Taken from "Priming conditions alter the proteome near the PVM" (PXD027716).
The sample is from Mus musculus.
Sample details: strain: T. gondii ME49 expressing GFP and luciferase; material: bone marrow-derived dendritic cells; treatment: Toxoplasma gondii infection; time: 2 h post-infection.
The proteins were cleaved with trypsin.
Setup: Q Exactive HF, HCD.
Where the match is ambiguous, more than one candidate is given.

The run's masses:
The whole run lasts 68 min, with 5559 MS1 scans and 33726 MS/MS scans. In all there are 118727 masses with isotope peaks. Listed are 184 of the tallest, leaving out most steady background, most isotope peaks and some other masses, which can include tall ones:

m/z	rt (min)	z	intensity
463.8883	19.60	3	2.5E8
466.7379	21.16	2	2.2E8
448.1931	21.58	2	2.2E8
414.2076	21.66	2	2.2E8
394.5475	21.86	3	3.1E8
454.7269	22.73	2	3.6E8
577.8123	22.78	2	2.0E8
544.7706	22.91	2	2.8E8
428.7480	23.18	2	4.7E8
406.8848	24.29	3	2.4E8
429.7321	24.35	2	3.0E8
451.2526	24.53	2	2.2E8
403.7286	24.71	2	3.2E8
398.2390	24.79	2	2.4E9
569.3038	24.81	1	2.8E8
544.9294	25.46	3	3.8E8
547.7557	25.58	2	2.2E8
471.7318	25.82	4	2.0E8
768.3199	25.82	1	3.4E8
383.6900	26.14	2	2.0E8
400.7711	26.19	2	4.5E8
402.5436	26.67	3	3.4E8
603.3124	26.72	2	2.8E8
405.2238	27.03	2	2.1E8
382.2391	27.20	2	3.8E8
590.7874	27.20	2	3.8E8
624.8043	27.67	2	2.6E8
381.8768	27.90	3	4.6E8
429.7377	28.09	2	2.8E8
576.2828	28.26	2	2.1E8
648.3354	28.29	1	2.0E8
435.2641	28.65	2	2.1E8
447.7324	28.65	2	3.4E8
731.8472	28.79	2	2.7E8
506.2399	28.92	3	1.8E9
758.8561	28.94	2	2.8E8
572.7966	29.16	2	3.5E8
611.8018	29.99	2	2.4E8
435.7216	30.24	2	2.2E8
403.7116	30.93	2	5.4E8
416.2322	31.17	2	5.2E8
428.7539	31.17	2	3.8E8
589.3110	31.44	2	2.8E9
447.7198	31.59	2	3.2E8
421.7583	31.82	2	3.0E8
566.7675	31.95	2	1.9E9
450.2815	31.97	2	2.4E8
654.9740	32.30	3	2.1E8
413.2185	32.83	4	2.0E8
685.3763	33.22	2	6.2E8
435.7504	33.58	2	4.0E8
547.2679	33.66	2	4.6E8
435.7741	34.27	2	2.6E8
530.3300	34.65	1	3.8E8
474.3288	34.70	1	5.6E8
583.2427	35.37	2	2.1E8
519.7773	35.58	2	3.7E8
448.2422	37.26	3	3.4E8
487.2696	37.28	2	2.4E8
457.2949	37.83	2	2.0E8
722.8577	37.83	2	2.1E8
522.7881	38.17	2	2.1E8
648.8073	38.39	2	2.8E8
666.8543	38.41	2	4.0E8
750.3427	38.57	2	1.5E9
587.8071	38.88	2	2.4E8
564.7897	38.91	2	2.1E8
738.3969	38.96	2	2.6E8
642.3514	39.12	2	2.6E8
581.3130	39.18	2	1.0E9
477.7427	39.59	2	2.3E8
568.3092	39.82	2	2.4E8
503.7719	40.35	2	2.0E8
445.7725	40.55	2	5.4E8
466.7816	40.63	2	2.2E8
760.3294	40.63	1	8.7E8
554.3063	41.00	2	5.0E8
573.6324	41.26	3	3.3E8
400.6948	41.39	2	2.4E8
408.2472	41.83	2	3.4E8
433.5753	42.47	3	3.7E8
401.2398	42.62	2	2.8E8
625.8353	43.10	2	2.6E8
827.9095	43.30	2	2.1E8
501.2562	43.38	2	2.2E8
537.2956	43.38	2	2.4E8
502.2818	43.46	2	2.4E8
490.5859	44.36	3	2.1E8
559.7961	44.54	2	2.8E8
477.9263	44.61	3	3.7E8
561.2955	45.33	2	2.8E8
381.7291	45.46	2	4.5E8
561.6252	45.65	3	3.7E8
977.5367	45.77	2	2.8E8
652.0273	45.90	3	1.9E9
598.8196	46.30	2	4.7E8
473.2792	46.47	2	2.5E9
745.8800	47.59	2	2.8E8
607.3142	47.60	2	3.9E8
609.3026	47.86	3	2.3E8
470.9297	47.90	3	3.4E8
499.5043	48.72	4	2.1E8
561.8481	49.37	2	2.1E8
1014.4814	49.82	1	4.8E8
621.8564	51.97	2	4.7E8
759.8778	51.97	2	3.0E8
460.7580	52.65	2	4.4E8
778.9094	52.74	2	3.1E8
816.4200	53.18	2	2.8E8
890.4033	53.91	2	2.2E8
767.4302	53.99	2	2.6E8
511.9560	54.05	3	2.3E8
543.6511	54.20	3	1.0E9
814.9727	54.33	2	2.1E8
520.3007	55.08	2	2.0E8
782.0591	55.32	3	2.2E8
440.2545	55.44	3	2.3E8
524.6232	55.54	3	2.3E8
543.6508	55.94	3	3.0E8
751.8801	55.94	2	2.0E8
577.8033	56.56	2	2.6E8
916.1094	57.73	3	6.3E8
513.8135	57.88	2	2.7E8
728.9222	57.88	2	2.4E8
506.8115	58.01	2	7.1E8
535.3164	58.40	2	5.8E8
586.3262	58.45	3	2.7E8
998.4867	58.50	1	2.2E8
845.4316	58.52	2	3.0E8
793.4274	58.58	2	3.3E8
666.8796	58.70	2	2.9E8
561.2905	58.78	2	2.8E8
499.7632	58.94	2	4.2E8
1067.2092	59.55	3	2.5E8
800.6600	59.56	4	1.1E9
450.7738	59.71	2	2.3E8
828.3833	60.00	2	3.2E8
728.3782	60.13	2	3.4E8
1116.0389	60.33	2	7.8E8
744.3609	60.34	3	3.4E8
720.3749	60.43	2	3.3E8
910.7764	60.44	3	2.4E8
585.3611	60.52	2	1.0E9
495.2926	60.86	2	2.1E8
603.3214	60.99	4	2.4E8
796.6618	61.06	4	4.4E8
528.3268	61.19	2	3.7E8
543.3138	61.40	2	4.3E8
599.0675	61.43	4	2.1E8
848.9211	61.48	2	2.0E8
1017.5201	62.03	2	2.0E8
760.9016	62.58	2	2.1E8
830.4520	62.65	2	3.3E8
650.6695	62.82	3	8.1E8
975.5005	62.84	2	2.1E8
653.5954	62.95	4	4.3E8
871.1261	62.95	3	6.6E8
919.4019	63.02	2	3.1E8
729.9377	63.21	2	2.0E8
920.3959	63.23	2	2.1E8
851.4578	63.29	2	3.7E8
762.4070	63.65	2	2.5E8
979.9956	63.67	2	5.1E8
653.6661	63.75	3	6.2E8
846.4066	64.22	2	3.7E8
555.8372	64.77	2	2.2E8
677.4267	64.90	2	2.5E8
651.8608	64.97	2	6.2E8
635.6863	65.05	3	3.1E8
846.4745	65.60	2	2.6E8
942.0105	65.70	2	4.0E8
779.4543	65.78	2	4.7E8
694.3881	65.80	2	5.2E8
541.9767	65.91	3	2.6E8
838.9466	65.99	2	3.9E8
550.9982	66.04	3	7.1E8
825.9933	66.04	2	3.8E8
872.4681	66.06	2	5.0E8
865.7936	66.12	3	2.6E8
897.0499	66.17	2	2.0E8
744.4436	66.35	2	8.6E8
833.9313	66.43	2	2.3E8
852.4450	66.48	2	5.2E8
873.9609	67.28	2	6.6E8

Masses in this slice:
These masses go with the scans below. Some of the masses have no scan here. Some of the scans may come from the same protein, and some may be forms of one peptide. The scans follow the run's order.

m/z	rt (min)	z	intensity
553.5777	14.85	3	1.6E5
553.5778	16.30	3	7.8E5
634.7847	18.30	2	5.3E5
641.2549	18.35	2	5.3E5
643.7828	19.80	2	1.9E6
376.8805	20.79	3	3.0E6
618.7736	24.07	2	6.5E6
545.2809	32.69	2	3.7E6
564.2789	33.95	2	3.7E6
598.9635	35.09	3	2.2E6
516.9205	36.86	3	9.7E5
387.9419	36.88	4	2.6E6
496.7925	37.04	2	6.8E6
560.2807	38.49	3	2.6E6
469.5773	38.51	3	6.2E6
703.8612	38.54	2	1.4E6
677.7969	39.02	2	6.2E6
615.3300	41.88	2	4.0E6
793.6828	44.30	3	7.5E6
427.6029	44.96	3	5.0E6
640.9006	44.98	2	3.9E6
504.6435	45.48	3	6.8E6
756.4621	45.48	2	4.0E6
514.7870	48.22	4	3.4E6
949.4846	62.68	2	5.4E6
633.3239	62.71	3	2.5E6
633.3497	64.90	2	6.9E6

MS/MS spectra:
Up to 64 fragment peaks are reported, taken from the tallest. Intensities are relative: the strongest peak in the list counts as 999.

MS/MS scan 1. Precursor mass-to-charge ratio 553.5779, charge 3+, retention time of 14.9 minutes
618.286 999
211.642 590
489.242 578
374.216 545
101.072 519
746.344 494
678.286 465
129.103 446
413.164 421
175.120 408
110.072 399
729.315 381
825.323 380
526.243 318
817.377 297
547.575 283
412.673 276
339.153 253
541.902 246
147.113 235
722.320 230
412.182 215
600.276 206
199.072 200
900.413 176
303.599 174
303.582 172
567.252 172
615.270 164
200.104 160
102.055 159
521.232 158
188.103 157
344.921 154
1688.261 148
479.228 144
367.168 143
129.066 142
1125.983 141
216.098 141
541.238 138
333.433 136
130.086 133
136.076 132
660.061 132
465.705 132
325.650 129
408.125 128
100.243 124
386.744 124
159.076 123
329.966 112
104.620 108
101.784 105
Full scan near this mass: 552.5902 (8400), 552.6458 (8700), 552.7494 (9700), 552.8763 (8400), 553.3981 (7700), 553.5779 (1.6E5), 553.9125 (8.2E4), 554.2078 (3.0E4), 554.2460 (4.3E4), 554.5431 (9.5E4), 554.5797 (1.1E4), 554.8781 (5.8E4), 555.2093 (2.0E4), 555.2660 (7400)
Marked peaks:
- y(1)+, 175.120
- y(3)+, 374.216
- y(4)+, 489.242
- y(5)+, 618.286
- y(6)+, 746.344
- y(7)+, 817.377
- y(10)++, 615.270
- y(12)++, 722.320
- b(2)+, 216.098
- b(5)+, 567.252
- y(5)-H2O+, 600.276
- y(6)-NH3+, 729.315
- y(8)-CH4SO+, 900.413
- b(2)-NH3+, 199.072
- b(4)-H2O+, 412.182
- b(4)-NH3+, 413.164
- b(6)-NH3+, 678.286
- b(6)-H2O++, 339.153
- b(7)-NH3+, 825.323
- b(7)-H2O++, 412.673
- a(1)+, 101.072
- a(2)+, 188.103
- prec-H2O+++, 547.575
- internal AQ, 200.104
- immonium E, 102.055
- immonium H, 110.072
Assignment: QSVN(deam)HQM(ox)AQEDAQR
Confidence: 95%
Next best: n/a
Protein: Annexin A7 (Anxa7, Q07076)

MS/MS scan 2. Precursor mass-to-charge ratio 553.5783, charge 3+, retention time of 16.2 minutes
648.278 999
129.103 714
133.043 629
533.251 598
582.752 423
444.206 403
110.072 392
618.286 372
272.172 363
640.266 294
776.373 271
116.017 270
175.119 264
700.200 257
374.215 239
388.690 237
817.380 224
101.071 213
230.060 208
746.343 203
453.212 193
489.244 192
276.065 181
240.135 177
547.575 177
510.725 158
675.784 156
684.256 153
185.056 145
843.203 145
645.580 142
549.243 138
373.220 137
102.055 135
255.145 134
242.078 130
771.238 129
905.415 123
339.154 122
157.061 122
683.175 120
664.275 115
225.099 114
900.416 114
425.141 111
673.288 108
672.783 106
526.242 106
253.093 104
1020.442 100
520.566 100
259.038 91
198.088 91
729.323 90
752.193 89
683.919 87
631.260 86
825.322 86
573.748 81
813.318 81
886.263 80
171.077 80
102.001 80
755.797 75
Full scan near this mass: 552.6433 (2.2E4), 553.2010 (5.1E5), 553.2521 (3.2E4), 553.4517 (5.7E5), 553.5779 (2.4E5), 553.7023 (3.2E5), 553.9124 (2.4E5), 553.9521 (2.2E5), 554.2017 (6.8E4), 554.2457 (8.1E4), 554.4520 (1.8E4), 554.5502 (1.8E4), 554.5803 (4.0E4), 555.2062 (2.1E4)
The same precursor as scan 1. Shared peaks include scan 1's y(1)+, y(3)+, y(4)+, y(5)+, y(6)+ and y(7)+.
Marked peaks:
- y(1)+, 175.119
- y(3)+, 374.215
- y(4)+, 489.244
- y(5)+, 618.286
- y(6)+, 746.343
- y(7)+, 817.380
- y(11)++, 672.783
- y(6)-NH3+, 729.323
- y(8)-CH4SO+, 900.416
- y(11)-NH3++, 664.275
- b(2)-H2O+, 198.088
- b(5)-H2O+, 549.243
- b(6)-H2O++, 339.154
- b(7)-NH3+, 825.322
- a(1)+, 101.071
- prec-H2O+++, 547.575
- immonium E, 102.055
- immonium H, 110.072
- y(11)++ iso1, 673.288
Assignment: QSVN(deam)HQM(ox)AQEDAQR
Confidence: 90%
Next best: QSVNHQ(deam)M(ox)AQEDAQR 5%
Protein: Annexin A7 (Anxa7, Q07076)

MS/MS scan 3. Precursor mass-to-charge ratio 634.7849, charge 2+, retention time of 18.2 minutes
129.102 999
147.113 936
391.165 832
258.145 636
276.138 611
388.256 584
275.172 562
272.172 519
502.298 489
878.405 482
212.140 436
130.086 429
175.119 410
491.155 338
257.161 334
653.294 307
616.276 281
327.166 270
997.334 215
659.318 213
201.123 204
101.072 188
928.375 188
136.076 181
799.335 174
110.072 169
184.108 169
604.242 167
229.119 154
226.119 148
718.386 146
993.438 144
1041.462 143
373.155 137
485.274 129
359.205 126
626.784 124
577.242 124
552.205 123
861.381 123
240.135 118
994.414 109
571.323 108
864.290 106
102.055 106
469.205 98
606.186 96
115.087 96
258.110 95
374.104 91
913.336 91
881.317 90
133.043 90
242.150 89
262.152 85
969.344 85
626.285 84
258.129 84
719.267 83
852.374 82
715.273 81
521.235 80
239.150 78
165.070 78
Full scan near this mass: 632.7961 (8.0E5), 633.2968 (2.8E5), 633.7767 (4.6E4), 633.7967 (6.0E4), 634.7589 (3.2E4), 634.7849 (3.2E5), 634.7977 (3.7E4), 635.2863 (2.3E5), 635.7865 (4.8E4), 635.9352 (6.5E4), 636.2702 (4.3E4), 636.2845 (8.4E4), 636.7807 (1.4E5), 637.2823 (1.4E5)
Marked peaks:
- y(1)+, 147.113
- y(2)+, 275.172
- y(3)+, 388.256
- y(4)+, 502.298
- y(5)+, 653.294
- y(7)+, 878.405
- y(8)+, 993.438
- b(2)+, 276.138
- b(3)+, 391.165
- b(5)+, 616.276
- b(7)+, 881.317
- y(1)-H2O+, 129.102
- y(1)-NH3+, 130.086
- y(2)-H2O+, 257.161
- y(2)-NH3+, 258.145
- y(4)-NH3+, 485.274
- y(7)-NH3+, 861.381
- b(2)-CH4SO+, 212.140
- b(2)-H2O+, 258.129
- b(3)-CH4SO+, 327.166
- b(3)-H2O+, 373.155
- b(7)-NH3+, 864.290
- internal PQ, 226.119
- internal LQ, 242.150
- internal PQC(triox)N, 491.155
- internal PQC(triox)NL, 604.242
- immonium Q, 101.072
Assignment: M(ox)KDPQC(triox)NLQK
Confidence: 90%
Next best: n/a
Protein: NACHT, LRR and PYD domains-containing protein 3 (Nlrp3, Q8R4B8)

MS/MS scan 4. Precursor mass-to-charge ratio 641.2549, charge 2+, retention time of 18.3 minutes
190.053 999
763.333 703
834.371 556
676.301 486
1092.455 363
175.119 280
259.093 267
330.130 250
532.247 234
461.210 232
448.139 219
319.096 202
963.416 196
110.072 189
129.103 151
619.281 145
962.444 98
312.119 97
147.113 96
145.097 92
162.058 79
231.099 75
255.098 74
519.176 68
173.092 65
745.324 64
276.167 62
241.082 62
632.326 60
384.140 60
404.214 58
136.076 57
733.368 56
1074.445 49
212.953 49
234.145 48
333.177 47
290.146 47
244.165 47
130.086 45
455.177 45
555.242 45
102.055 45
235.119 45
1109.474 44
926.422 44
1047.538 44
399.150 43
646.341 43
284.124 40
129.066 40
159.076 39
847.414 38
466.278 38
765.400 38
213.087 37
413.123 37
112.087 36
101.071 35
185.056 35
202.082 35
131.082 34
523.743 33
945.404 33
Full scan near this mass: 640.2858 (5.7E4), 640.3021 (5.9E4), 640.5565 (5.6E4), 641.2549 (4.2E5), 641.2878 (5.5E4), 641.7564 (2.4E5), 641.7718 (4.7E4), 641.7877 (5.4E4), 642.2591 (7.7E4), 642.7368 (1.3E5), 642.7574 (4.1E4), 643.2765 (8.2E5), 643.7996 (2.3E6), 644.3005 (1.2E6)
Marked peaks:
- y(1)+, 175.119
- y(2)+, 290.146
- y(4)+, 461.210
- y(5)+, 532.247
- y(6)+, 619.281
- y(7)+, 676.301
- y(8)+, 763.333
- y(9)+, 834.371
- y(10)+, 963.416
- y(11)+, 1092.455
- b(1)+, 190.053
- b(2)+, 319.096
- b(3)+, 448.139
- b(4)+, 519.176
- y(8)-H2O+, 745.324
- y(10)-H2O+, 945.404
- y(11)-H2O+, 1074.445
- b(2)-CH4SO+, 255.098
- b(3)-CH4SO+, 384.140
- b(4)-CH4SO+, 455.177
- a(1)+, 162.058
- internal AG-CO, 101.071
- internal AG, 129.066
- internal AS-CO, 131.082
- internal AS, 159.076
- internal EE-CO, 231.099
- internal EE-H2O, 241.082
- internal EE, 259.093
- internal EEA-H2O, 312.119
- internal EEA, 330.130
- immonium E, 102.055
- immonium R-NH3, 112.087
Assignment: (ac)-M(ox)EEASGSAGNDR
Confidence: 99%
Next best: n/a
Protein: Vesicle-associated membrane protein 8 (Vamp8, O70404)
Further peaks fit a co-eluting peptide: TAM(ox)DNSEIAGEK, charge 2, m/z 641.29; its peaks: y(1)+ 147.113, b(2)+ 173.092, y(3)+ 333.177, y(4)+ 404.214, y(6)+ 646.341, y(7)+ 733.368, y(8)+ 847.414, y(9)+ 962.444, y(10)+ 1109.474

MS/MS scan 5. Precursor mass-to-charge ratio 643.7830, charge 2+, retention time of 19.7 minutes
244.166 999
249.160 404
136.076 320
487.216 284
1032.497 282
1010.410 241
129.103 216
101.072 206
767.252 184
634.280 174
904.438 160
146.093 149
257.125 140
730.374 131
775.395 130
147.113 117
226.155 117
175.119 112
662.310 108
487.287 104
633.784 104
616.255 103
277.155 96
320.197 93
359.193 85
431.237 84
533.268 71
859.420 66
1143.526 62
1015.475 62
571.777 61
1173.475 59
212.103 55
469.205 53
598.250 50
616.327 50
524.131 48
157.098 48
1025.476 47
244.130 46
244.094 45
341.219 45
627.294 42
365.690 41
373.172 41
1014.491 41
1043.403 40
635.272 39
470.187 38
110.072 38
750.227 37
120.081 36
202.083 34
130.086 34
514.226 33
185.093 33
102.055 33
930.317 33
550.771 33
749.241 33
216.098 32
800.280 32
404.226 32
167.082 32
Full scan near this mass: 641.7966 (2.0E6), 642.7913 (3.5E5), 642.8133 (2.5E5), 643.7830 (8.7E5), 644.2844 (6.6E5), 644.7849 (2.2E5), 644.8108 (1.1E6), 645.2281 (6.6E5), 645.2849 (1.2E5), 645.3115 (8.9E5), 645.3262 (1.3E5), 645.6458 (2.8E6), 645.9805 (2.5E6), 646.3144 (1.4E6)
Marked peaks:
- y(1)+, 147.113
- y(2)+, 244.166
- y(3)+, 359.193
- y(4)+, 487.287
- y(5)+, 616.327
- y(6)+, 730.374
- y(6)++, 365.690
- y(7)+, 859.420
- y(8)+, 1010.410
- y(9)+, 1173.475
- b(2)+, 277.155
- b(6)+, 800.280
- b(8)+, 1043.403
- y(1)-H2O+, 129.103
- y(1)-NH3+, 130.086
- y(2)-H2O+, 226.155
- a(2)+, 249.160
- prec-NH3++, 635.272
- internal EN-CO, 216.098
- internal EN, 244.094
- internal KD, 244.130
- internal EKD, 373.172
- internal NEKD, 487.216
- internal C(triox)ENE, 524.131
- immonium E, 102.055
- immonium Y, 136.076
Assignment: LYC(triox)ENEKDPK
Confidence: 90%
Next best: n/a
Protein: Isoleucine--tRNA ligase, mitochondrial (Iars2, Q8BIJ6)

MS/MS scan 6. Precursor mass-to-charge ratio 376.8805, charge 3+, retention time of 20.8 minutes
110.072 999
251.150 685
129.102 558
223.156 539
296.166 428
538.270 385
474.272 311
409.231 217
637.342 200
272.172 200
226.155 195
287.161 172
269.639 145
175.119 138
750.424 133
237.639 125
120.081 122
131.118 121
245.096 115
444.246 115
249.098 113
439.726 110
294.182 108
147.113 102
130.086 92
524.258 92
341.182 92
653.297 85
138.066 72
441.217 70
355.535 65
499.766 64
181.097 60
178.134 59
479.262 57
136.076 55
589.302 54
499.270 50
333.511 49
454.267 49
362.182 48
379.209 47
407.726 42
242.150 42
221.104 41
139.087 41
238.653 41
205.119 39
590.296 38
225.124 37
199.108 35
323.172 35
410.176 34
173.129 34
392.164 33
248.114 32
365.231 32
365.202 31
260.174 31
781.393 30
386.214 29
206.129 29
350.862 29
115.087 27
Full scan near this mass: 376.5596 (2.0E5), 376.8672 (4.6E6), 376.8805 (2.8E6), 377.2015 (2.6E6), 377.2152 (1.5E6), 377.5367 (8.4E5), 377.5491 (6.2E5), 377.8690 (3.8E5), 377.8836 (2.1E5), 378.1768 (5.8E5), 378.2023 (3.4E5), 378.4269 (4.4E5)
Marked peaks:
- y(1)+, 175.119
- y(2)+, 272.172
- y(3)+, 409.231
- y(3)++, 205.119
- y(4)+, 524.258
- y(5)+, 637.342
- y(6)+, 750.424
- y(7)++, 444.246
- b(2)+, 242.150
- b(3)+, 379.209
- y(8)-H2O++, 499.270
- y(8)-NH3++, 499.766
- b(2)-NH3+, 225.124
- b(3)-NH3+, 362.182
- internal HLLD, 479.262
- immonium H, 110.072
Assignment: LQHLLDHPR
Confidence: 99%
Next best: n/a
Protein: NACHT, LRR and PYD domains-containing protein 3 (Nlrp3, Q8R4B8)
Further peaks fit a co-eluting peptide: HLPKDPM(ox)FK, charge 3, m/z 376.87; its peaks: y(1)+ 147.113, b(2)+ 251.150, y(2)+ 294.182, y(3)+ 441.217, y(4)+ 538.270, y(5)+ 653.297, y(6)+ 781.393

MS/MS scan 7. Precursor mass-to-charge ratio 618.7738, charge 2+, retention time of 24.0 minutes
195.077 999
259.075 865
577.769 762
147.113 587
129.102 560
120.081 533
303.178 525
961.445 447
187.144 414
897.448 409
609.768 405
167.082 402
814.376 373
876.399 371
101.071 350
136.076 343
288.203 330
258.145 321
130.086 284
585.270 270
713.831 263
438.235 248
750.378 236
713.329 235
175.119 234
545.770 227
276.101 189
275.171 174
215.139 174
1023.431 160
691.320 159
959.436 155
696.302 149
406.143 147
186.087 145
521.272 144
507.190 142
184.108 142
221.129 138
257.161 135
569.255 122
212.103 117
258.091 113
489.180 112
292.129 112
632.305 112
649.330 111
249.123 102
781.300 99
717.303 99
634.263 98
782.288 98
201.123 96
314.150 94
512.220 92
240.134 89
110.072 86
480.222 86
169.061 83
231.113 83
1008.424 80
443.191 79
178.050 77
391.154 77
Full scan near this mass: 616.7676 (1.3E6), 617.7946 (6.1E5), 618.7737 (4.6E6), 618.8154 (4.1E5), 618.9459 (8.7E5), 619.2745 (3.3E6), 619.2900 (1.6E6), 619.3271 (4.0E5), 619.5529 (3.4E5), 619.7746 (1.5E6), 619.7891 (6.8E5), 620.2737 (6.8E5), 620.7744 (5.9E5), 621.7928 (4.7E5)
Marked peaks:
- y(1)+, 147.113
- y(2)+, 275.171
- y(3)+, 438.235
- y(4)+, 585.270
- y(5)+, 713.329
- y(6)+, 814.376
- y(7)+, 961.445
- b(2)+, 276.101
- y(1)-H2O+, 129.102
- y(1)-NH3+, 130.086
- y(2)-H2O+, 257.161
- y(2)-NH3+, 258.145
- y(4)-CH4SO+, 521.272
- y(5)-CH4SO+, 649.330
- y(5)-NH3+, 696.302
- y(6)-CH4SO+, 750.378
- y(7)-CH4SO+, 897.448
- b(2)-CH4SO+, 212.103
- b(2)-H2O+, 258.091
- b(2)-NH3+, 259.075
- b(3)-NH3+, 406.143
- b(4)-NH3+, 507.190
- b(5)-H2O+, 634.263
- b(6)-H2O+, 781.300
- b(6)-NH3+, 782.288
- a(1)+, 101.071
- prec-H2O++, 609.768
- internal FT-CO, 221.129
- internal FT-H2O, 231.113
- internal FT, 249.123
- internal YQ, 292.129
- immonium F, 120.081
- immonium Y, 136.076
Assignment: QM(ox)FTQM(ox)YQK
Confidence: 99%
Next best: n/a
Protein: Annexin A7 (Anxa7, Q07076)

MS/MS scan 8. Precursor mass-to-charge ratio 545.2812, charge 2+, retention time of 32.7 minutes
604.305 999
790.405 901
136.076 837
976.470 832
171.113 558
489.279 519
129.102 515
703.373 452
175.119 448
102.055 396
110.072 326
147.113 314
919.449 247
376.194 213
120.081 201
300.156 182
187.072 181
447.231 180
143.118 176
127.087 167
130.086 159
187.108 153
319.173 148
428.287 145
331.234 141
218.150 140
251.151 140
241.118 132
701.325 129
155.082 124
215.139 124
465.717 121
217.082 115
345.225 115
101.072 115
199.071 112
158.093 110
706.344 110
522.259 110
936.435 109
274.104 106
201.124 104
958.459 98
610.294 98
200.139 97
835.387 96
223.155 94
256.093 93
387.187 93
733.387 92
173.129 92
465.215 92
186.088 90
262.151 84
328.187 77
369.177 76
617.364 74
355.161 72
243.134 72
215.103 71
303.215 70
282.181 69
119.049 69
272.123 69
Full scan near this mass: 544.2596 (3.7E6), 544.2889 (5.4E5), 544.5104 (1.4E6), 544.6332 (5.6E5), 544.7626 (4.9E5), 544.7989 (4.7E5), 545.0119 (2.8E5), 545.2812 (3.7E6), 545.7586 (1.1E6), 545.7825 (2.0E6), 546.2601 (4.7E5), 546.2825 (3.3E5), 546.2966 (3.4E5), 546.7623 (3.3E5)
Marked peaks:
- y(1)+, 175.119
- y(2)+, 262.151
- y(3)+, 376.194
- y(4)+, 489.279
- y(5)+, 604.305
- y(6)+, 703.373
- y(7)+, 790.405
- y(8)+, 919.449
- y(9)+, 976.470
- b(2)+, 171.113
- b(3)+, 300.156
- b(4)+, 387.187
- y(1)-NH3+, 158.093
- y(9)-H2O+, 958.459
- b(4)-H2O+, 369.177
- a(2)+, 143.118
- internal GE, 187.072
- internal SV, 187.108
- internal ES-H2O, 199.071
- internal VD, 215.103
- internal ES, 217.082
- internal GES-H2O, 256.093
- internal GES, 274.104
- internal VDL, 328.187
- immonium E, 102.055
Assignment: LGESVDLNSR
Confidence: 99%
Next best: n/a
Protein: NACHT, LRR and PYD domains-containing protein 3 (Nlrp3, Q8R4B8)

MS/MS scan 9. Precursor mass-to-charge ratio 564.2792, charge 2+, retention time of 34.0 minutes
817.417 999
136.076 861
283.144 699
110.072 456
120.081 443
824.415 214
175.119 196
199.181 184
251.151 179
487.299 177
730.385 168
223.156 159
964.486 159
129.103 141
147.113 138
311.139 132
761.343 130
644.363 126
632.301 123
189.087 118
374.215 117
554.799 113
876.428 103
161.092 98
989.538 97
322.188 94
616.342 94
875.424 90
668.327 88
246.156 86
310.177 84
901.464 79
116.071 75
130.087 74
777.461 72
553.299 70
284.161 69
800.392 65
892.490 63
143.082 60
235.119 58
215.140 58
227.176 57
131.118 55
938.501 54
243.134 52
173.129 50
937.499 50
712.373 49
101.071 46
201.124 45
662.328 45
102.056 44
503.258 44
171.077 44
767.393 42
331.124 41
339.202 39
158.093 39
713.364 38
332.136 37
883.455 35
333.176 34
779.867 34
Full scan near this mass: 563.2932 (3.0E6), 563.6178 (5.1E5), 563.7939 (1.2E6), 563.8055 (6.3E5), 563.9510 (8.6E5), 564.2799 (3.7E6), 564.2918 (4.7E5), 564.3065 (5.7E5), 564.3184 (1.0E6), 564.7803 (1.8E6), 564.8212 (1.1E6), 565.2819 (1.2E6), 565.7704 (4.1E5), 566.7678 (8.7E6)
Marked peaks:
- y(1)+, 175.119
- y(2)+, 246.156
- y(3)+, 374.215
- y(4)+, 487.299
- y(5)+, 616.342
- y(6)+, 730.385
- y(7)+, 817.417
- y(8)+, 964.486
- b(2)+, 311.139
- y(1)-NH3+, 158.093
- y(6)-H2O+, 712.373
- y(6)-NH3+, 713.364
- y(7)-NH3+, 800.392
- a(2)+, 283.144
- internal EL-CO, 215.140
- internal EL, 243.134
- internal SNE, 331.124
- immonium Q, 101.071
- immonium E, 102.056
- immonium F, 120.081
- immonium Y, 136.076
Assignment: YFSNELQAR
Confidence: 99%
Next best: n/a
Protein: NACHT, LRR and PYD domains-containing protein 3 (Nlrp3, Q8R4B8)
Further peaks fit a co-eluting peptide: STIGVDGSVYK, charge 2, m/z 563.29; its peaks: y(1)+ 147.113, b(2)+ 189.087, y(2)+ 310.177, y(5)+ 553.299, y(6)+ 668.327, y(7)+ 767.393, y(8)+ 824.415, y(9)+ 937.499

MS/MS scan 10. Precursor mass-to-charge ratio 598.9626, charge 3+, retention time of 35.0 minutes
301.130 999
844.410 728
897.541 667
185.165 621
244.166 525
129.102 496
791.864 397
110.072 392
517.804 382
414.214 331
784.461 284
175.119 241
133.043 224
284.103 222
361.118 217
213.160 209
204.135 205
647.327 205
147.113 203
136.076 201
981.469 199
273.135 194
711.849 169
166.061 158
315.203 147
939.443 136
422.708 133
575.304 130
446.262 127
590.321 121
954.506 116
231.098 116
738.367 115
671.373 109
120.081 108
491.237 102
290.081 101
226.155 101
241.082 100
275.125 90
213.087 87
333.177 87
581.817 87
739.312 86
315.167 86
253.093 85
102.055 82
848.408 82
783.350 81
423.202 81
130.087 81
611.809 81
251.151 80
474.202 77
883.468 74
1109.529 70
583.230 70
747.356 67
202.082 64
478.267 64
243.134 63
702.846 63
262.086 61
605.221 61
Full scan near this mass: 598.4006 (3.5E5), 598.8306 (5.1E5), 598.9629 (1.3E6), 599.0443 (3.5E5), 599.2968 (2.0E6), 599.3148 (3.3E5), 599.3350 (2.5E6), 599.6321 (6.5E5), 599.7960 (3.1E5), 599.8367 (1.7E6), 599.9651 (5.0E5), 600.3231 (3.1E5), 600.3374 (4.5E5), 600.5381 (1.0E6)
Marked peaks:
- y(1)+, 175.119
- y(6)+, 747.356
- y(7)+, 844.410
- y(7)++, 422.708
- y(8)+, 981.469
- y(8)++, 491.237
- y(9)+, 1109.529
- y(10)++, 611.809
- y(11)++, 647.327
- y(12)++, 711.849
- y(13)++, 791.864
- y(14)++, 848.408
- b(2)+, 213.160
- y(12)-H2O++, 702.846
- y(13)-NH3++, 783.350
- a(2)+, 185.165
- internal C(cam)EA, 361.118
- internal LC(cam)EA, 474.202
- immonium E, 102.055
- immonium H, 110.072
- immonium C(cam), 133.043
Assignment: VLC(cam)EALQHPGC(cam)NIQR
Confidence: 99%
Next best: n/a
Protein: NACHT, LRR and PYD domains-containing protein 3 (Nlrp3, Q8R4B8)

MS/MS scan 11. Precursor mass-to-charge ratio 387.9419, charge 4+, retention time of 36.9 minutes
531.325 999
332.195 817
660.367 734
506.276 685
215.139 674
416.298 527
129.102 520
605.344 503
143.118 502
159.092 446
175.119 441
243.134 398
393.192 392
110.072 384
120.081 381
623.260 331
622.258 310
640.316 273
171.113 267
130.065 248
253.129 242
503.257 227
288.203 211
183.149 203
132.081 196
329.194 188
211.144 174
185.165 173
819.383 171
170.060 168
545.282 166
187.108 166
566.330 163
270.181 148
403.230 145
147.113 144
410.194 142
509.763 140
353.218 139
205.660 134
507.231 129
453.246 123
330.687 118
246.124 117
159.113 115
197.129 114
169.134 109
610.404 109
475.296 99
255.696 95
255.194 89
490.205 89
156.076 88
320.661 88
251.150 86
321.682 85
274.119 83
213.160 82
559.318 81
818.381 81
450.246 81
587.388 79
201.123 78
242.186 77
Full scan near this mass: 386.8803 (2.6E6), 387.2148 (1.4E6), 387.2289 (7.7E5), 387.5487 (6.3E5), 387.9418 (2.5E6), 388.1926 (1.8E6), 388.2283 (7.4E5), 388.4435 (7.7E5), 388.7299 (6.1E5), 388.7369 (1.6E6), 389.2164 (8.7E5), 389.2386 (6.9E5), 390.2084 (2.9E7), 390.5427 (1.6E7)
Marked peaks:
- y(1)+, 175.119
- y(3)+, 329.194
- y(5)+, 503.257
- y(6)+, 640.316
- y(6)++, 320.661
- y(10)++, 509.763
- y(11)++, 545.282
- b(2)+, 274.119
- a(2)+, 246.124
- immonium H, 110.072
- immonium W, 159.092
Assignment: WSWAGALHHSSPGR
Confidence: 99%
Next best: n/a
Protein: MAP7 domain-containing protein 1 (Map7d1, A2AJI0)

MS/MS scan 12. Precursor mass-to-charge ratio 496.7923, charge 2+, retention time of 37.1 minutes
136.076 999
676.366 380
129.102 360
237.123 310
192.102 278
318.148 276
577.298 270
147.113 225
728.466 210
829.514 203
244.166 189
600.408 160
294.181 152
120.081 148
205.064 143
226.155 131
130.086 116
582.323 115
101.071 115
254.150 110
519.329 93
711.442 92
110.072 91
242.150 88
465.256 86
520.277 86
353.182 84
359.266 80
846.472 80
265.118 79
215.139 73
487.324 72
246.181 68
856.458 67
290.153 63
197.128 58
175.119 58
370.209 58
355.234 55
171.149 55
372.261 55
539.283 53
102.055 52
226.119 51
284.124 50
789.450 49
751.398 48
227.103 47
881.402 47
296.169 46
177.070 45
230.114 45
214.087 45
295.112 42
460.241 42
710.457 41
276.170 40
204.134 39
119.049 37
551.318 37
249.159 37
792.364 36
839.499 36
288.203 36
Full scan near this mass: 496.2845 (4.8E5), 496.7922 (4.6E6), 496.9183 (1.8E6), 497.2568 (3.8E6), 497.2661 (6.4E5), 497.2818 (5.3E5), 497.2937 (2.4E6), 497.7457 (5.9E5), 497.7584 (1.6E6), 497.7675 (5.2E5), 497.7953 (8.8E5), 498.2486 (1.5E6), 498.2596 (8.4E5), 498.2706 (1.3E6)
Marked peaks:
- y(1)+, 147.113
- y(2)+, 246.181
- y(3)+, 359.266
- y(4)+, 487.324
- y(4)++, 244.166
- y(5)+, 600.408
- y(6)+, 728.466
- y(7)+, 829.514
- b(2)+, 265.118
- b(7)+, 846.472
- y(1)-H2O+, 129.102
- y(1)-NH3+, 130.086
- y(6)-NH3+, 711.442
- a(2)+, 237.123
- internal LQL, 355.234
- internal QLQ, 370.209
- immonium Q, 101.071
- immonium Y, 136.076
Assignment: YTQLQLVK
Confidence: 99%
Next best: n/a
Protein: NACHT, LRR and PYD domains-containing protein 3 (Nlrp3, Q8R4B8)

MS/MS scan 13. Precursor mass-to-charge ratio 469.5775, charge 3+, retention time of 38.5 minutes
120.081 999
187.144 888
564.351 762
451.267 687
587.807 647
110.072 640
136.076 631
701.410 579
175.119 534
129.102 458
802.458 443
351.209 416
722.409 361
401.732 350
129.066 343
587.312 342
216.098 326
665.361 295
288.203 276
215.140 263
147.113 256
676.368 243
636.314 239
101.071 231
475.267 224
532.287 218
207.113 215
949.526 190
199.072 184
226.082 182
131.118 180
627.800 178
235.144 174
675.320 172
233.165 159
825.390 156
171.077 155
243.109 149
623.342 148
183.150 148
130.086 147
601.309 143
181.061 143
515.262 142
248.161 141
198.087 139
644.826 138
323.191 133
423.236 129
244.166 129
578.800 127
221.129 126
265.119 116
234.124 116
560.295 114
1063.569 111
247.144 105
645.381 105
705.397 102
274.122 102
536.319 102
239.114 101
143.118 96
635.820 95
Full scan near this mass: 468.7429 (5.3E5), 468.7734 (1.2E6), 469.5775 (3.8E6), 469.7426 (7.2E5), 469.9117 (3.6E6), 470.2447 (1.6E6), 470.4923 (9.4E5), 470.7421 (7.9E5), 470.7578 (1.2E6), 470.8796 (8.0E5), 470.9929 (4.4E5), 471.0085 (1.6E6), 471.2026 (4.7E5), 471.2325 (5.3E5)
Marked peaks:
- y(1)+, 175.119
- y(2)+, 288.203
- y(3)+, 451.267
- y(4)+, 564.351
- y(5)+, 701.410
- y(5)++, 351.209
- y(6)+, 802.458
- y(6)++, 401.732
- y(7)+, 949.526
- y(7)++, 475.267
- y(8)+, 1063.569
- y(8)++, 532.287
- b(2)+, 216.098
- y(9)-H2O++, 587.312
- y(9)-NH3++, 587.807
- y(10)-NH3++, 644.826
- b(2)-H2O+, 198.087
- b(2)-NH3+, 199.072
- internal TH, 239.114
- internal NQ, 243.109
- internal THLY, 515.262
- immonium Q, 101.071
- immonium H, 110.072
- immonium F, 120.081
- immonium Y, 136.076
Assignment: TNQNFTHLYLR
Confidence: 99%
Next best: n/a
Protein: NACHT, LRR and PYD domains-containing protein 3 (Nlrp3, Q8R4B8)

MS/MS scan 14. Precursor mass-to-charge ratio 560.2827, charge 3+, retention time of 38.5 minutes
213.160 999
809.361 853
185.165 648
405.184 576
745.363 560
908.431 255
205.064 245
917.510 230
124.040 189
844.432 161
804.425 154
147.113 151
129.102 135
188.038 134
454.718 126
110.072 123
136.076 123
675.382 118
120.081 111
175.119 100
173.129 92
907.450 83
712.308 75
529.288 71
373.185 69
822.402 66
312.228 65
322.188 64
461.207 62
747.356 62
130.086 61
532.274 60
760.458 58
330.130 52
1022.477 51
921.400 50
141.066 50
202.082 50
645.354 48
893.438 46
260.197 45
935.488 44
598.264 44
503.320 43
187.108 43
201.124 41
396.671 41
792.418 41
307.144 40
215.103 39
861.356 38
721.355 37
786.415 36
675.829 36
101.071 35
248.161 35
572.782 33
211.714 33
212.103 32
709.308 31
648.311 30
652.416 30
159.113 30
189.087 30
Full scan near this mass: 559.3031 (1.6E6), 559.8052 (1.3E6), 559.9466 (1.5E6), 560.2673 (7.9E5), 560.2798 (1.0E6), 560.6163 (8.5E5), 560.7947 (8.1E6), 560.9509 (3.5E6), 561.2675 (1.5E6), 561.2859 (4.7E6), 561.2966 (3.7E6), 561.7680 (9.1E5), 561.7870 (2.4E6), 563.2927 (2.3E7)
Marked peaks: -
Assignment: no peptide assigned

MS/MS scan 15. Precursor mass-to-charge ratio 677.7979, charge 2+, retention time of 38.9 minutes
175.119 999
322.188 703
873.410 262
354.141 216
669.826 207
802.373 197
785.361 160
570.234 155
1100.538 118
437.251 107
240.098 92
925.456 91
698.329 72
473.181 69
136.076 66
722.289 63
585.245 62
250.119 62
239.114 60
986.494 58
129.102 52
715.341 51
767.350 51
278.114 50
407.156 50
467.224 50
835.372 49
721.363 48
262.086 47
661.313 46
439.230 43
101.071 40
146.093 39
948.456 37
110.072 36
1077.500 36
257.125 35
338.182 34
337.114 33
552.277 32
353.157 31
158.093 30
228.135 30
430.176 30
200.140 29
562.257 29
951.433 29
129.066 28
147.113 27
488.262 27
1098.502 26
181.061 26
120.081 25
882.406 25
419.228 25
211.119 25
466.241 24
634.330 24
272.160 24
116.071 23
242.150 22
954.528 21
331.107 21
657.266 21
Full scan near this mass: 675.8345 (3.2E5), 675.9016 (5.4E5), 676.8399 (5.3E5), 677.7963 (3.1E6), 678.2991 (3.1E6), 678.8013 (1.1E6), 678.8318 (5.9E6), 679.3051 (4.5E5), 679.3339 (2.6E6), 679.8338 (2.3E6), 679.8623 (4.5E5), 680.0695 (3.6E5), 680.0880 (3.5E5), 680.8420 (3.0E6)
Marked peaks:
- y(1)+, 175.119
- y(2)+, 322.188
- y(3)+, 473.181
- y(4)+, 570.234
- y(5)+, 657.266
- b(2)+, 262.086
- b(5)+, 585.245
- b(6)+, 698.329
- b(7)+, 785.361
- b(8)+, 882.406
- y(1)-NH3+, 158.093
- b(3)-H2O+, 331.107
- b(4)-H2O+, 430.176
- b(6)-CH4SO+, 634.330
- b(7)-CH4SO+, 721.363
- b(7)-H2O+, 767.350
- internal HLS, 338.182
- internal SVHL, 437.251
- immonium H, 110.072
- immonium F, 120.081
Assignment: NM(ox)SVHLSPC(triox)FR
Confidence: 90%
Next best: n/a
Protein: Small ribosomal subunit protein uS17 (Rps11, P62281)

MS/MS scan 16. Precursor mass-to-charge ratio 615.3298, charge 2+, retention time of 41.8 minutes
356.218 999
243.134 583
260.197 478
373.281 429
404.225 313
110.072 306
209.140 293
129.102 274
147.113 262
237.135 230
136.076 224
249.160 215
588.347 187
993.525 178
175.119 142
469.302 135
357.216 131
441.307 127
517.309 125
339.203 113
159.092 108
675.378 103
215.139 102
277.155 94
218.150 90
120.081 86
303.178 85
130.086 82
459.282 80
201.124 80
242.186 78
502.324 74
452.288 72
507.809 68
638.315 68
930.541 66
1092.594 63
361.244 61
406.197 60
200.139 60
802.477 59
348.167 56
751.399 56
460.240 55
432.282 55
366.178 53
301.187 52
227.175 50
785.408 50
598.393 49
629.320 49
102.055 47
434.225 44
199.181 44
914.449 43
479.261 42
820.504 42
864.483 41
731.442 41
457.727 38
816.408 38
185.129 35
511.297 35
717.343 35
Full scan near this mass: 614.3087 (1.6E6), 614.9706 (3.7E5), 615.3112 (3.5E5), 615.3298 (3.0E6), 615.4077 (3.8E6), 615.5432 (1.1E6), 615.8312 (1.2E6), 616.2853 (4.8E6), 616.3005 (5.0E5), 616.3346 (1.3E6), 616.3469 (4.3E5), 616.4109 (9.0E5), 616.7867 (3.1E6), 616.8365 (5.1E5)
Marked peaks:
- y(1)+, 147.113
- y(2)+, 218.150
- y(4)+, 434.225
- y(6)+, 638.315
- y(7)+, 751.399
- y(8)+, 864.483
- y(9)+, 993.525
- y(10)+, 1092.594
- b(2)+, 237.135
- b(3)+, 366.178
- b(4)+, 479.261
- y(1)-H2O+, 129.102
- y(1)-NH3+, 130.086
- y(2)-H2O+, 200.139
- y(2)-NH3+, 201.124
- b(3)-H2O+, 348.167
- a(2)+, 209.140
- internal EIL, 356.218
- immonium E, 102.055
- immonium H, 110.072
- immonium F, 120.081
Assignment: HVEILGFSEAK
Confidence: 99%
Next best: n/a
Protein: NACHT, LRR and PYD domains-containing protein 3 (Nlrp3, Q8R4B8)

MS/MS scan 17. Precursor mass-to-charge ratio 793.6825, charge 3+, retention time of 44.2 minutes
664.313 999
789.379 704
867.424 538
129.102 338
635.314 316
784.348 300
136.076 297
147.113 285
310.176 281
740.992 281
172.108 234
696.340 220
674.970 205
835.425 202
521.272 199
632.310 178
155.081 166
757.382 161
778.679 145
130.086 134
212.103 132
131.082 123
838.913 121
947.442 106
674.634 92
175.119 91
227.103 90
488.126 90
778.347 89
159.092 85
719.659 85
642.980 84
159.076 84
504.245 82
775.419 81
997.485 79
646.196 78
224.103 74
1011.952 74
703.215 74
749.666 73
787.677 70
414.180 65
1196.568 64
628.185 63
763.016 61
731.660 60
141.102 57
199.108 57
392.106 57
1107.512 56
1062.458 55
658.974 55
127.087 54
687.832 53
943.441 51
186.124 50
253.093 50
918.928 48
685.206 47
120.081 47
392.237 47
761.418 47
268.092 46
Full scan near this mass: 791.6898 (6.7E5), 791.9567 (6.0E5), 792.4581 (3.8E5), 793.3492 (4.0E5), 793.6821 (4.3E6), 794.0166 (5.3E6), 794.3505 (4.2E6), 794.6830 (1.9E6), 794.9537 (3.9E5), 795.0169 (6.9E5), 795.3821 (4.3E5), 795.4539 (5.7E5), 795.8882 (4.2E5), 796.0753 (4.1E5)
Marked peaks: -
Assignment: no confident match

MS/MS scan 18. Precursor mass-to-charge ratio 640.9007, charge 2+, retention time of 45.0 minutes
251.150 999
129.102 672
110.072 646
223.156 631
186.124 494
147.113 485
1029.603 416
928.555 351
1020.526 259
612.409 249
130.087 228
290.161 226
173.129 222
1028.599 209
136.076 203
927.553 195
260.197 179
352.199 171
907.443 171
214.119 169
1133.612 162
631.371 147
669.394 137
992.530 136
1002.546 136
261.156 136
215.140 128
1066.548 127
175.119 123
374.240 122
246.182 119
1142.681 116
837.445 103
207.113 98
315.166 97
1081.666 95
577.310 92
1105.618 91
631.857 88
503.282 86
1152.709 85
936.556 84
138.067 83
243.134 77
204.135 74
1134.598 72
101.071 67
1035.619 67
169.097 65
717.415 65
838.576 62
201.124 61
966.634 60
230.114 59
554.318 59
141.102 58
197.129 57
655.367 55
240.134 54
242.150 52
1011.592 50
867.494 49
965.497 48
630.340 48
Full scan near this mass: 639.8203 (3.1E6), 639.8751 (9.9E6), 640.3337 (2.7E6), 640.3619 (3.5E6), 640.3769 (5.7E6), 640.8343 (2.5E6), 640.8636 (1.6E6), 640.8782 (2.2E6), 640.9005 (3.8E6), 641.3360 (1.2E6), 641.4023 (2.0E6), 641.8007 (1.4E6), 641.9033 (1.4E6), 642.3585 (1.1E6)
Marked peaks:
- y(1)+, 147.113
- y(2)+, 246.182
- y(6)+, 612.409
- y(8)+, 838.576
- y(10)+, 966.634
- y(11)+, 1081.666
- y(12)+, 1152.709
- b(3)+, 315.166
- b(7)+, 669.394
- b(10)+, 936.556
- b(11)+, 1035.619
- y(1)-H2O+, 129.102
- y(1)-NH3+, 130.087
Assignment: KADGALLPIGVVK
Confidence: 99%
Next best: n/a
Protein: Intercellular adhesion molecule 1 (Icam1, P13597)
Further peaks fit a co-eluting peptide: HLTPITLELGGK, charge 2, m/z 639.87; its peaks: y(2)+ 204.135, b(2)+ 251.150, y(3)+ 261.156, b(3)+ 352.199, y(4)+ 374.240, y(5)+ 503.282, y(7)+ 717.415, y(9)+ 927.553, y(10)+ 1028.599

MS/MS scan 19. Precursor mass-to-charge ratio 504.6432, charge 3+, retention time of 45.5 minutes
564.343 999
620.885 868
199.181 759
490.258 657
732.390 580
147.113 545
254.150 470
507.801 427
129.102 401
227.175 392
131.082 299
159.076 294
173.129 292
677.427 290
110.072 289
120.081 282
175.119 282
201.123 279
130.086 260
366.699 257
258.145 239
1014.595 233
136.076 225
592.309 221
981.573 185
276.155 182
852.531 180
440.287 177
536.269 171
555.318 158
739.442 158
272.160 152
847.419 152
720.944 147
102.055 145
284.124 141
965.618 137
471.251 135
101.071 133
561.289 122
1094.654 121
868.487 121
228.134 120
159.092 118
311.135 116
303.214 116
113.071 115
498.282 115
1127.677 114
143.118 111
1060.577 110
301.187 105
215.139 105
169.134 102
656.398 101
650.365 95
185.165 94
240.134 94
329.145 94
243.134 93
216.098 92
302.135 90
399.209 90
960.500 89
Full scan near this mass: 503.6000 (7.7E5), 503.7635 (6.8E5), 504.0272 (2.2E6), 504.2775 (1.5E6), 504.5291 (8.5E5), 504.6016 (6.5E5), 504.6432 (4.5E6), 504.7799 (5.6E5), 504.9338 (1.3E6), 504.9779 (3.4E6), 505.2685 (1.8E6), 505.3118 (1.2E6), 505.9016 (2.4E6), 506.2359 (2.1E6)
Marked peaks:
- y(1)+, 147.113
- y(2)+, 276.155
- y(6)+, 656.398
- y(9)+, 1014.595
- y(9)++, 507.801
- y(10)+, 1127.677
- y(10)++, 564.343
- y(11)++, 620.885
- y(12)++, 677.427
- y(13)++, 720.944
- b(2)+, 159.076
- b(3)+, 272.160
- y(1)-H2O+, 129.102
- y(1)-NH3+, 130.086
- y(2)-H2O+, 258.145
- b(3)-H2O+, 254.150
- a(2)+, 131.082
- immonium E, 102.055
Assignment: ASLLITTRPVALEK
Confidence: 99%
Next best: n/a
Protein: NACHT, LRR and PYD domains-containing protein 3 (Nlrp3, Q8R4B8)
Further peaks fit a co-eluting peptide: LLEAQVATGGIIDPVHSHR, charge 4, m/z 504.03; its peaks: y(1)+ 175.119, b(2)+ 227.175, y(3)+ 399.209, y(4)+ 536.269, b(5)+ 555.318, y(6)+ 732.390, y(7)+ 847.419, y(8)+ 960.500

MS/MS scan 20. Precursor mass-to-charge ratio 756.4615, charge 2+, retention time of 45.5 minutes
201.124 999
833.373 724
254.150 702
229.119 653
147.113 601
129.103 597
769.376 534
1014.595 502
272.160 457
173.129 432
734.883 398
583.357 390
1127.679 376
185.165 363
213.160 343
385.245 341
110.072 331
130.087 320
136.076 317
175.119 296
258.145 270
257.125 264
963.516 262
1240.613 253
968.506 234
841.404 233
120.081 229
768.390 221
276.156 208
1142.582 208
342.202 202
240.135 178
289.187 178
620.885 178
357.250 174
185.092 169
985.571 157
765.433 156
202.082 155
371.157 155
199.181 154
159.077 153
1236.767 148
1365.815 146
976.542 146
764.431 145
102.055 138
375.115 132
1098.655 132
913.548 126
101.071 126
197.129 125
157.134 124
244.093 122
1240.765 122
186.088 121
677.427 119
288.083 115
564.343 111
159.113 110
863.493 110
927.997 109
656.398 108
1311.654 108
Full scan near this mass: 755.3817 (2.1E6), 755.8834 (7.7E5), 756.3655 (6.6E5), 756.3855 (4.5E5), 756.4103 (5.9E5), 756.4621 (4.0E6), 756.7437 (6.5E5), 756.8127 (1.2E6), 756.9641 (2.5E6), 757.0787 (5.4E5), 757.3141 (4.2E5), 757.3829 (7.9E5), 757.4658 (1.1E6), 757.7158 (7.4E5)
The same neutral mass as scan 19, in a different charge state and at about the same time. Recurring here: scan 19's y(1)+, y(2)+, y(6)+, y(9)+, y(10)+, y(10)++, y(11)++ and y(12)++.
Marked peaks:
- y(1)+, 147.113
- y(2)+, 276.156
- y(6)+, 656.398
- y(8)+, 913.548
- y(9)+, 1014.595
- y(10)+, 1127.679
- y(10)++, 564.343
- y(11)+, 1240.765
- y(11)++, 620.885
- y(12)++, 677.427
- b(2)+, 159.077
- b(3)+, 272.160
- b(4)+, 385.245
- b(12)+, 1236.767
- b(13)+, 1365.815
- y(1)-H2O+, 129.103
- y(1)-NH3+, 130.087
- y(2)-H2O+, 258.145
- b(3)-H2O+, 254.150
- a(4)+, 357.250
- immonium E, 102.055
Assignment: ASLLITTRPVALEK
Confidence: 99%
Next best: n/a
Protein: NACHT, LRR and PYD domains-containing protein 3 (Nlrp3, Q8R4B8)

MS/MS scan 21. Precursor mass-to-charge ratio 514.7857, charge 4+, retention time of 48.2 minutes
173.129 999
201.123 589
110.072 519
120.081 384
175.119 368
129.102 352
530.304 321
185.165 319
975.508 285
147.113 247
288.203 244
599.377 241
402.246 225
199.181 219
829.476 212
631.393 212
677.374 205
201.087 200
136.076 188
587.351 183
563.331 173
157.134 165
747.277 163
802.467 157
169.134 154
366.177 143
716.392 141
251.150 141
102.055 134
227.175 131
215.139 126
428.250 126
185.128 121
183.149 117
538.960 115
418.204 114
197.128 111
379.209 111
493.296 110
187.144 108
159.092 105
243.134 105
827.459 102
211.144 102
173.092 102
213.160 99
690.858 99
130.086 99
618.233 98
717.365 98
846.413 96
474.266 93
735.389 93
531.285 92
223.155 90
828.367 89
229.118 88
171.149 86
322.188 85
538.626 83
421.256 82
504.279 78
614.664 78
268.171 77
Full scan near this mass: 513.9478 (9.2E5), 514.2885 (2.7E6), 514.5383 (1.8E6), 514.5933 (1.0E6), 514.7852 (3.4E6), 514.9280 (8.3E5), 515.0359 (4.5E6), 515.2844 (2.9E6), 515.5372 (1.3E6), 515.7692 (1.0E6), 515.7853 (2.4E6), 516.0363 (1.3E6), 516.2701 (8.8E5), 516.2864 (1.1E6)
Marked peaks:
- y(1)+, 147.113
- y(7)+, 827.459
- y(12)++, 690.858
- b(3)+, 379.209
- b(5)+, 563.331
- y(1)-H2O+, 129.102
- y(1)-NH3+, 130.086
- y(9)-H2O++, 530.304
- immonium E, 102.055
- immonium H, 110.072
Assignment: LQHLALSTDIHTIESHIK
Confidence: 90%
Next best: n/a
Protein: Nesprin-1 (Syne1, Q6ZWR6)

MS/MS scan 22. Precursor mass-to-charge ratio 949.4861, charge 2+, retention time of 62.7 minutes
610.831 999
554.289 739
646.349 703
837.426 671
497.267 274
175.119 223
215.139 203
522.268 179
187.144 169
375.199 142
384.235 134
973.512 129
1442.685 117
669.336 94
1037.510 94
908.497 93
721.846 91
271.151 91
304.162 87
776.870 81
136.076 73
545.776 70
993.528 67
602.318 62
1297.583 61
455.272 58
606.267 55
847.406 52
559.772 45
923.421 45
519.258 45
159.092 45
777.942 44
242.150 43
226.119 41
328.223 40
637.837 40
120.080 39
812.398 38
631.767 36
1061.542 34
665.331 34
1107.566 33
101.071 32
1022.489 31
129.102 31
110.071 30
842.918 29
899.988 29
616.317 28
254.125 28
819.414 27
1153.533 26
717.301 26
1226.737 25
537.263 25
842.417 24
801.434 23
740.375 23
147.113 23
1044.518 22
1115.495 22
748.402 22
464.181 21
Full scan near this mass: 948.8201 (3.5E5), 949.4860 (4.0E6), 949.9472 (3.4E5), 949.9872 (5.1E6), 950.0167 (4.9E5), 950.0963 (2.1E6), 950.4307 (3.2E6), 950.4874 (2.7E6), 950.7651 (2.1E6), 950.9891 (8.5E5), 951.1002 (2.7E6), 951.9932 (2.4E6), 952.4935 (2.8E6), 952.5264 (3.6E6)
Marked peaks:
- y(1)+, 175.119
- y(2)+, 304.162
- y(3)+, 375.199
- y(4)+, 522.268
- y(5)+, 669.336
- y(6)+, 740.375
- y(7)+, 837.426
- y(8)+, 993.528
- y(8)++, 497.267
- y(9)+, 1107.566
- y(9)++, 554.289
- y(10)++, 610.831
- y(11)++, 646.349
- y(12)+, 1442.685
- y(12)++, 721.846
- y(14)++, 842.417
- b(2)+, 215.139
- b(3)+, 328.223
- b(9)+, 1061.542
- y(7)-H2O+, 819.414
- y(9)-NH3++, 545.776
- y(10)-NH3++, 602.318
- y(11)-NH3++, 637.837
- y(13)-H2O++, 776.870
- b(9)-NH3+, 1044.518
- a(2)+, 187.144
- internal LQ, 242.150
- internal NR, 271.151
- internal LNR, 384.235
- internal ALNR, 455.272
- internal LQC(triox)A, 464.181
- immonium Q, 101.071
- immonium F, 120.080
- y(14)++ iso1, 842.918
Assignment: TILQC(triox)ALNRPAFFAER
Confidence: 90%
Next best: n/a
Protein: Annexin A7 (Anxa7, Q07076)

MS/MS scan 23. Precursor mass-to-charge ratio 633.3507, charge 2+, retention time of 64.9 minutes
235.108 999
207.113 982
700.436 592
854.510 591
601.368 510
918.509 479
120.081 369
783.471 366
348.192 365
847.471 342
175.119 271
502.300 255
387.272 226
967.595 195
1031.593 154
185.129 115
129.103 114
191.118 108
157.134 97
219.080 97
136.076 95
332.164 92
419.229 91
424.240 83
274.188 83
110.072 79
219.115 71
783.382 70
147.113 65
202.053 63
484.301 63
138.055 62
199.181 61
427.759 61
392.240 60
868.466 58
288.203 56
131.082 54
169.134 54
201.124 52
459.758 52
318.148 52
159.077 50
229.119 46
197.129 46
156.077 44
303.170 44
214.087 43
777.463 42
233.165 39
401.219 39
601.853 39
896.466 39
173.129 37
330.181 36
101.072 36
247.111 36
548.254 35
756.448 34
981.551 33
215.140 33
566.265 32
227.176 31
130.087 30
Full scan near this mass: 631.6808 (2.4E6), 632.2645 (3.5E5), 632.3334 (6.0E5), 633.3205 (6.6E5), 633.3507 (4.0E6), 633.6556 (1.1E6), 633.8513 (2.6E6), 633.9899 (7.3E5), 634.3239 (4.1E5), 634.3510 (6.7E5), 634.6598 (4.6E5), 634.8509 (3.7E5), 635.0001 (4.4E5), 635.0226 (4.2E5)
Marked peaks:
- y(1)+, 175.119
- y(2)+, 274.188
- y(3)+, 387.272
- y(4)+, 502.300
- y(5)+, 601.368
- y(6)+, 700.436
- y(7)+, 847.471
- y(7)++, 424.240
- y(8)+, 918.509
- y(8)++, 459.758
- y(9)+, 1031.593
- b(2)+, 235.108
- b(3)+, 348.192
- b(4)+, 419.229
- b(5)+, 566.265
- y(7)-CH4SO+, 783.471
- y(7)-CH4SO++, 392.240
- y(8)-CH4SO+, 854.510
- y(8)-CH4SO++, 427.759
- y(9)-CH4SO+, 967.595
- b(3)-H2O+, 330.181
- b(4)-H2O+, 401.219
- b(5)-H2O+, 548.254
- a(2)+, 207.113
- internal LA-CO, 157.134
- internal LA, 185.129
- internal DI-CO, 201.124
- internal AM(ox), 219.080
- internal M(ox)V-CO, 219.115
- internal DI, 229.119
- internal M(ox)V, 247.111
- internal AM(ox)V, 318.148
- internal LAM(ox), 332.164
- immonium F, 120.081
Assignment: SFLAM(ox)VVDIVR
Confidence: 99%
Next best: n/a
Protein: Pyridoxal kinase (Pdxk, Q8K183)

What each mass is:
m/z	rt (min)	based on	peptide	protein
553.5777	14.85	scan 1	QSVN(deam)HQM(ox)AQEDAQR	Anxa7
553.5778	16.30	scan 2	QSVN(deam)HQM(ox)AQEDAQR (site uncertain)	Anxa7
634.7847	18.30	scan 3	M(ox)KDPQC(triox)NLQK	Nlrp3
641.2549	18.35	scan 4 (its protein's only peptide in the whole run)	(ac)-M(ox)EEASGSAGNDR	Vamp8 (rests on one peptide)
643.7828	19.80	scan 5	LYC(triox)ENEKDPK	Iars2
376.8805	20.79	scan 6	LQHLLDHPR	Nlrp3
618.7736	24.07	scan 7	QM(ox)FTQM(ox)YQK	Anxa7
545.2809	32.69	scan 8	LGESVDLNSR	Nlrp3
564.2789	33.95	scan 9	YFSNELQAR	Nlrp3
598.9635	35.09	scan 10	VLC(cam)EALQHPGC(cam)NIQR	Nlrp3
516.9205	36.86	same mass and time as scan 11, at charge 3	WSWAGALHHSSPGR	Map7d1
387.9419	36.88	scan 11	WSWAGALHHSSPGR	Map7d1
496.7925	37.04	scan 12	YTQLQLVK	Nlrp3
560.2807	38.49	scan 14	not assigned	-
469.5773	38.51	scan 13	TNQNFTHLYLR	Nlrp3
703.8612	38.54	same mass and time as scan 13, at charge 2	TNQNFTHLYLR	Nlrp3
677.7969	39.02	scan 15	NM(ox)SVHLSPC(triox)FR	Rps11
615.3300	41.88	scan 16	HVEILGFSEAK	Nlrp3
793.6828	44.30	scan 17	not assigned	-
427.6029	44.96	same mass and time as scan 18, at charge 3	KADGALLPIGVVK	Icam1
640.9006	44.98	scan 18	KADGALLPIGVVK	Icam1
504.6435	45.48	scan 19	ASLLITTRPVALEK	Nlrp3
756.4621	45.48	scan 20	ASLLITTRPVALEK	Nlrp3
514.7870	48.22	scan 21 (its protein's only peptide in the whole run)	LQHLALSTDIHTIESHIK	Syne1 (rests on one peptide)
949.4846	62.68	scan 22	TILQC(triox)ALNRPAFFAER	Anxa7
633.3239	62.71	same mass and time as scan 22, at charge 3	TILQC(triox)ALNRPAFFAER	Anxa7
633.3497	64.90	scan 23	SFLAM(ox)VVDIVR	Pdxk

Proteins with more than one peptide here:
- Scans 1, 2, 7 and 22: 3 peptides of Annexin A7 (Anxa7, Q07076). These scans cover residues 310-323, 384-399 and 431-439 of its 463 residues.
- Scans 3, 6, 8, 9, 10, 12, 13, 16, 19 and 20: 9 peptides of NACHT, LRR and PYD domains-containing protein 3 (Nlrp3, Q8R4B8). These scans cover residues 154-171, 340-373, 381-389, 757-771, 876-885 and 907-917 of its 1033 residues.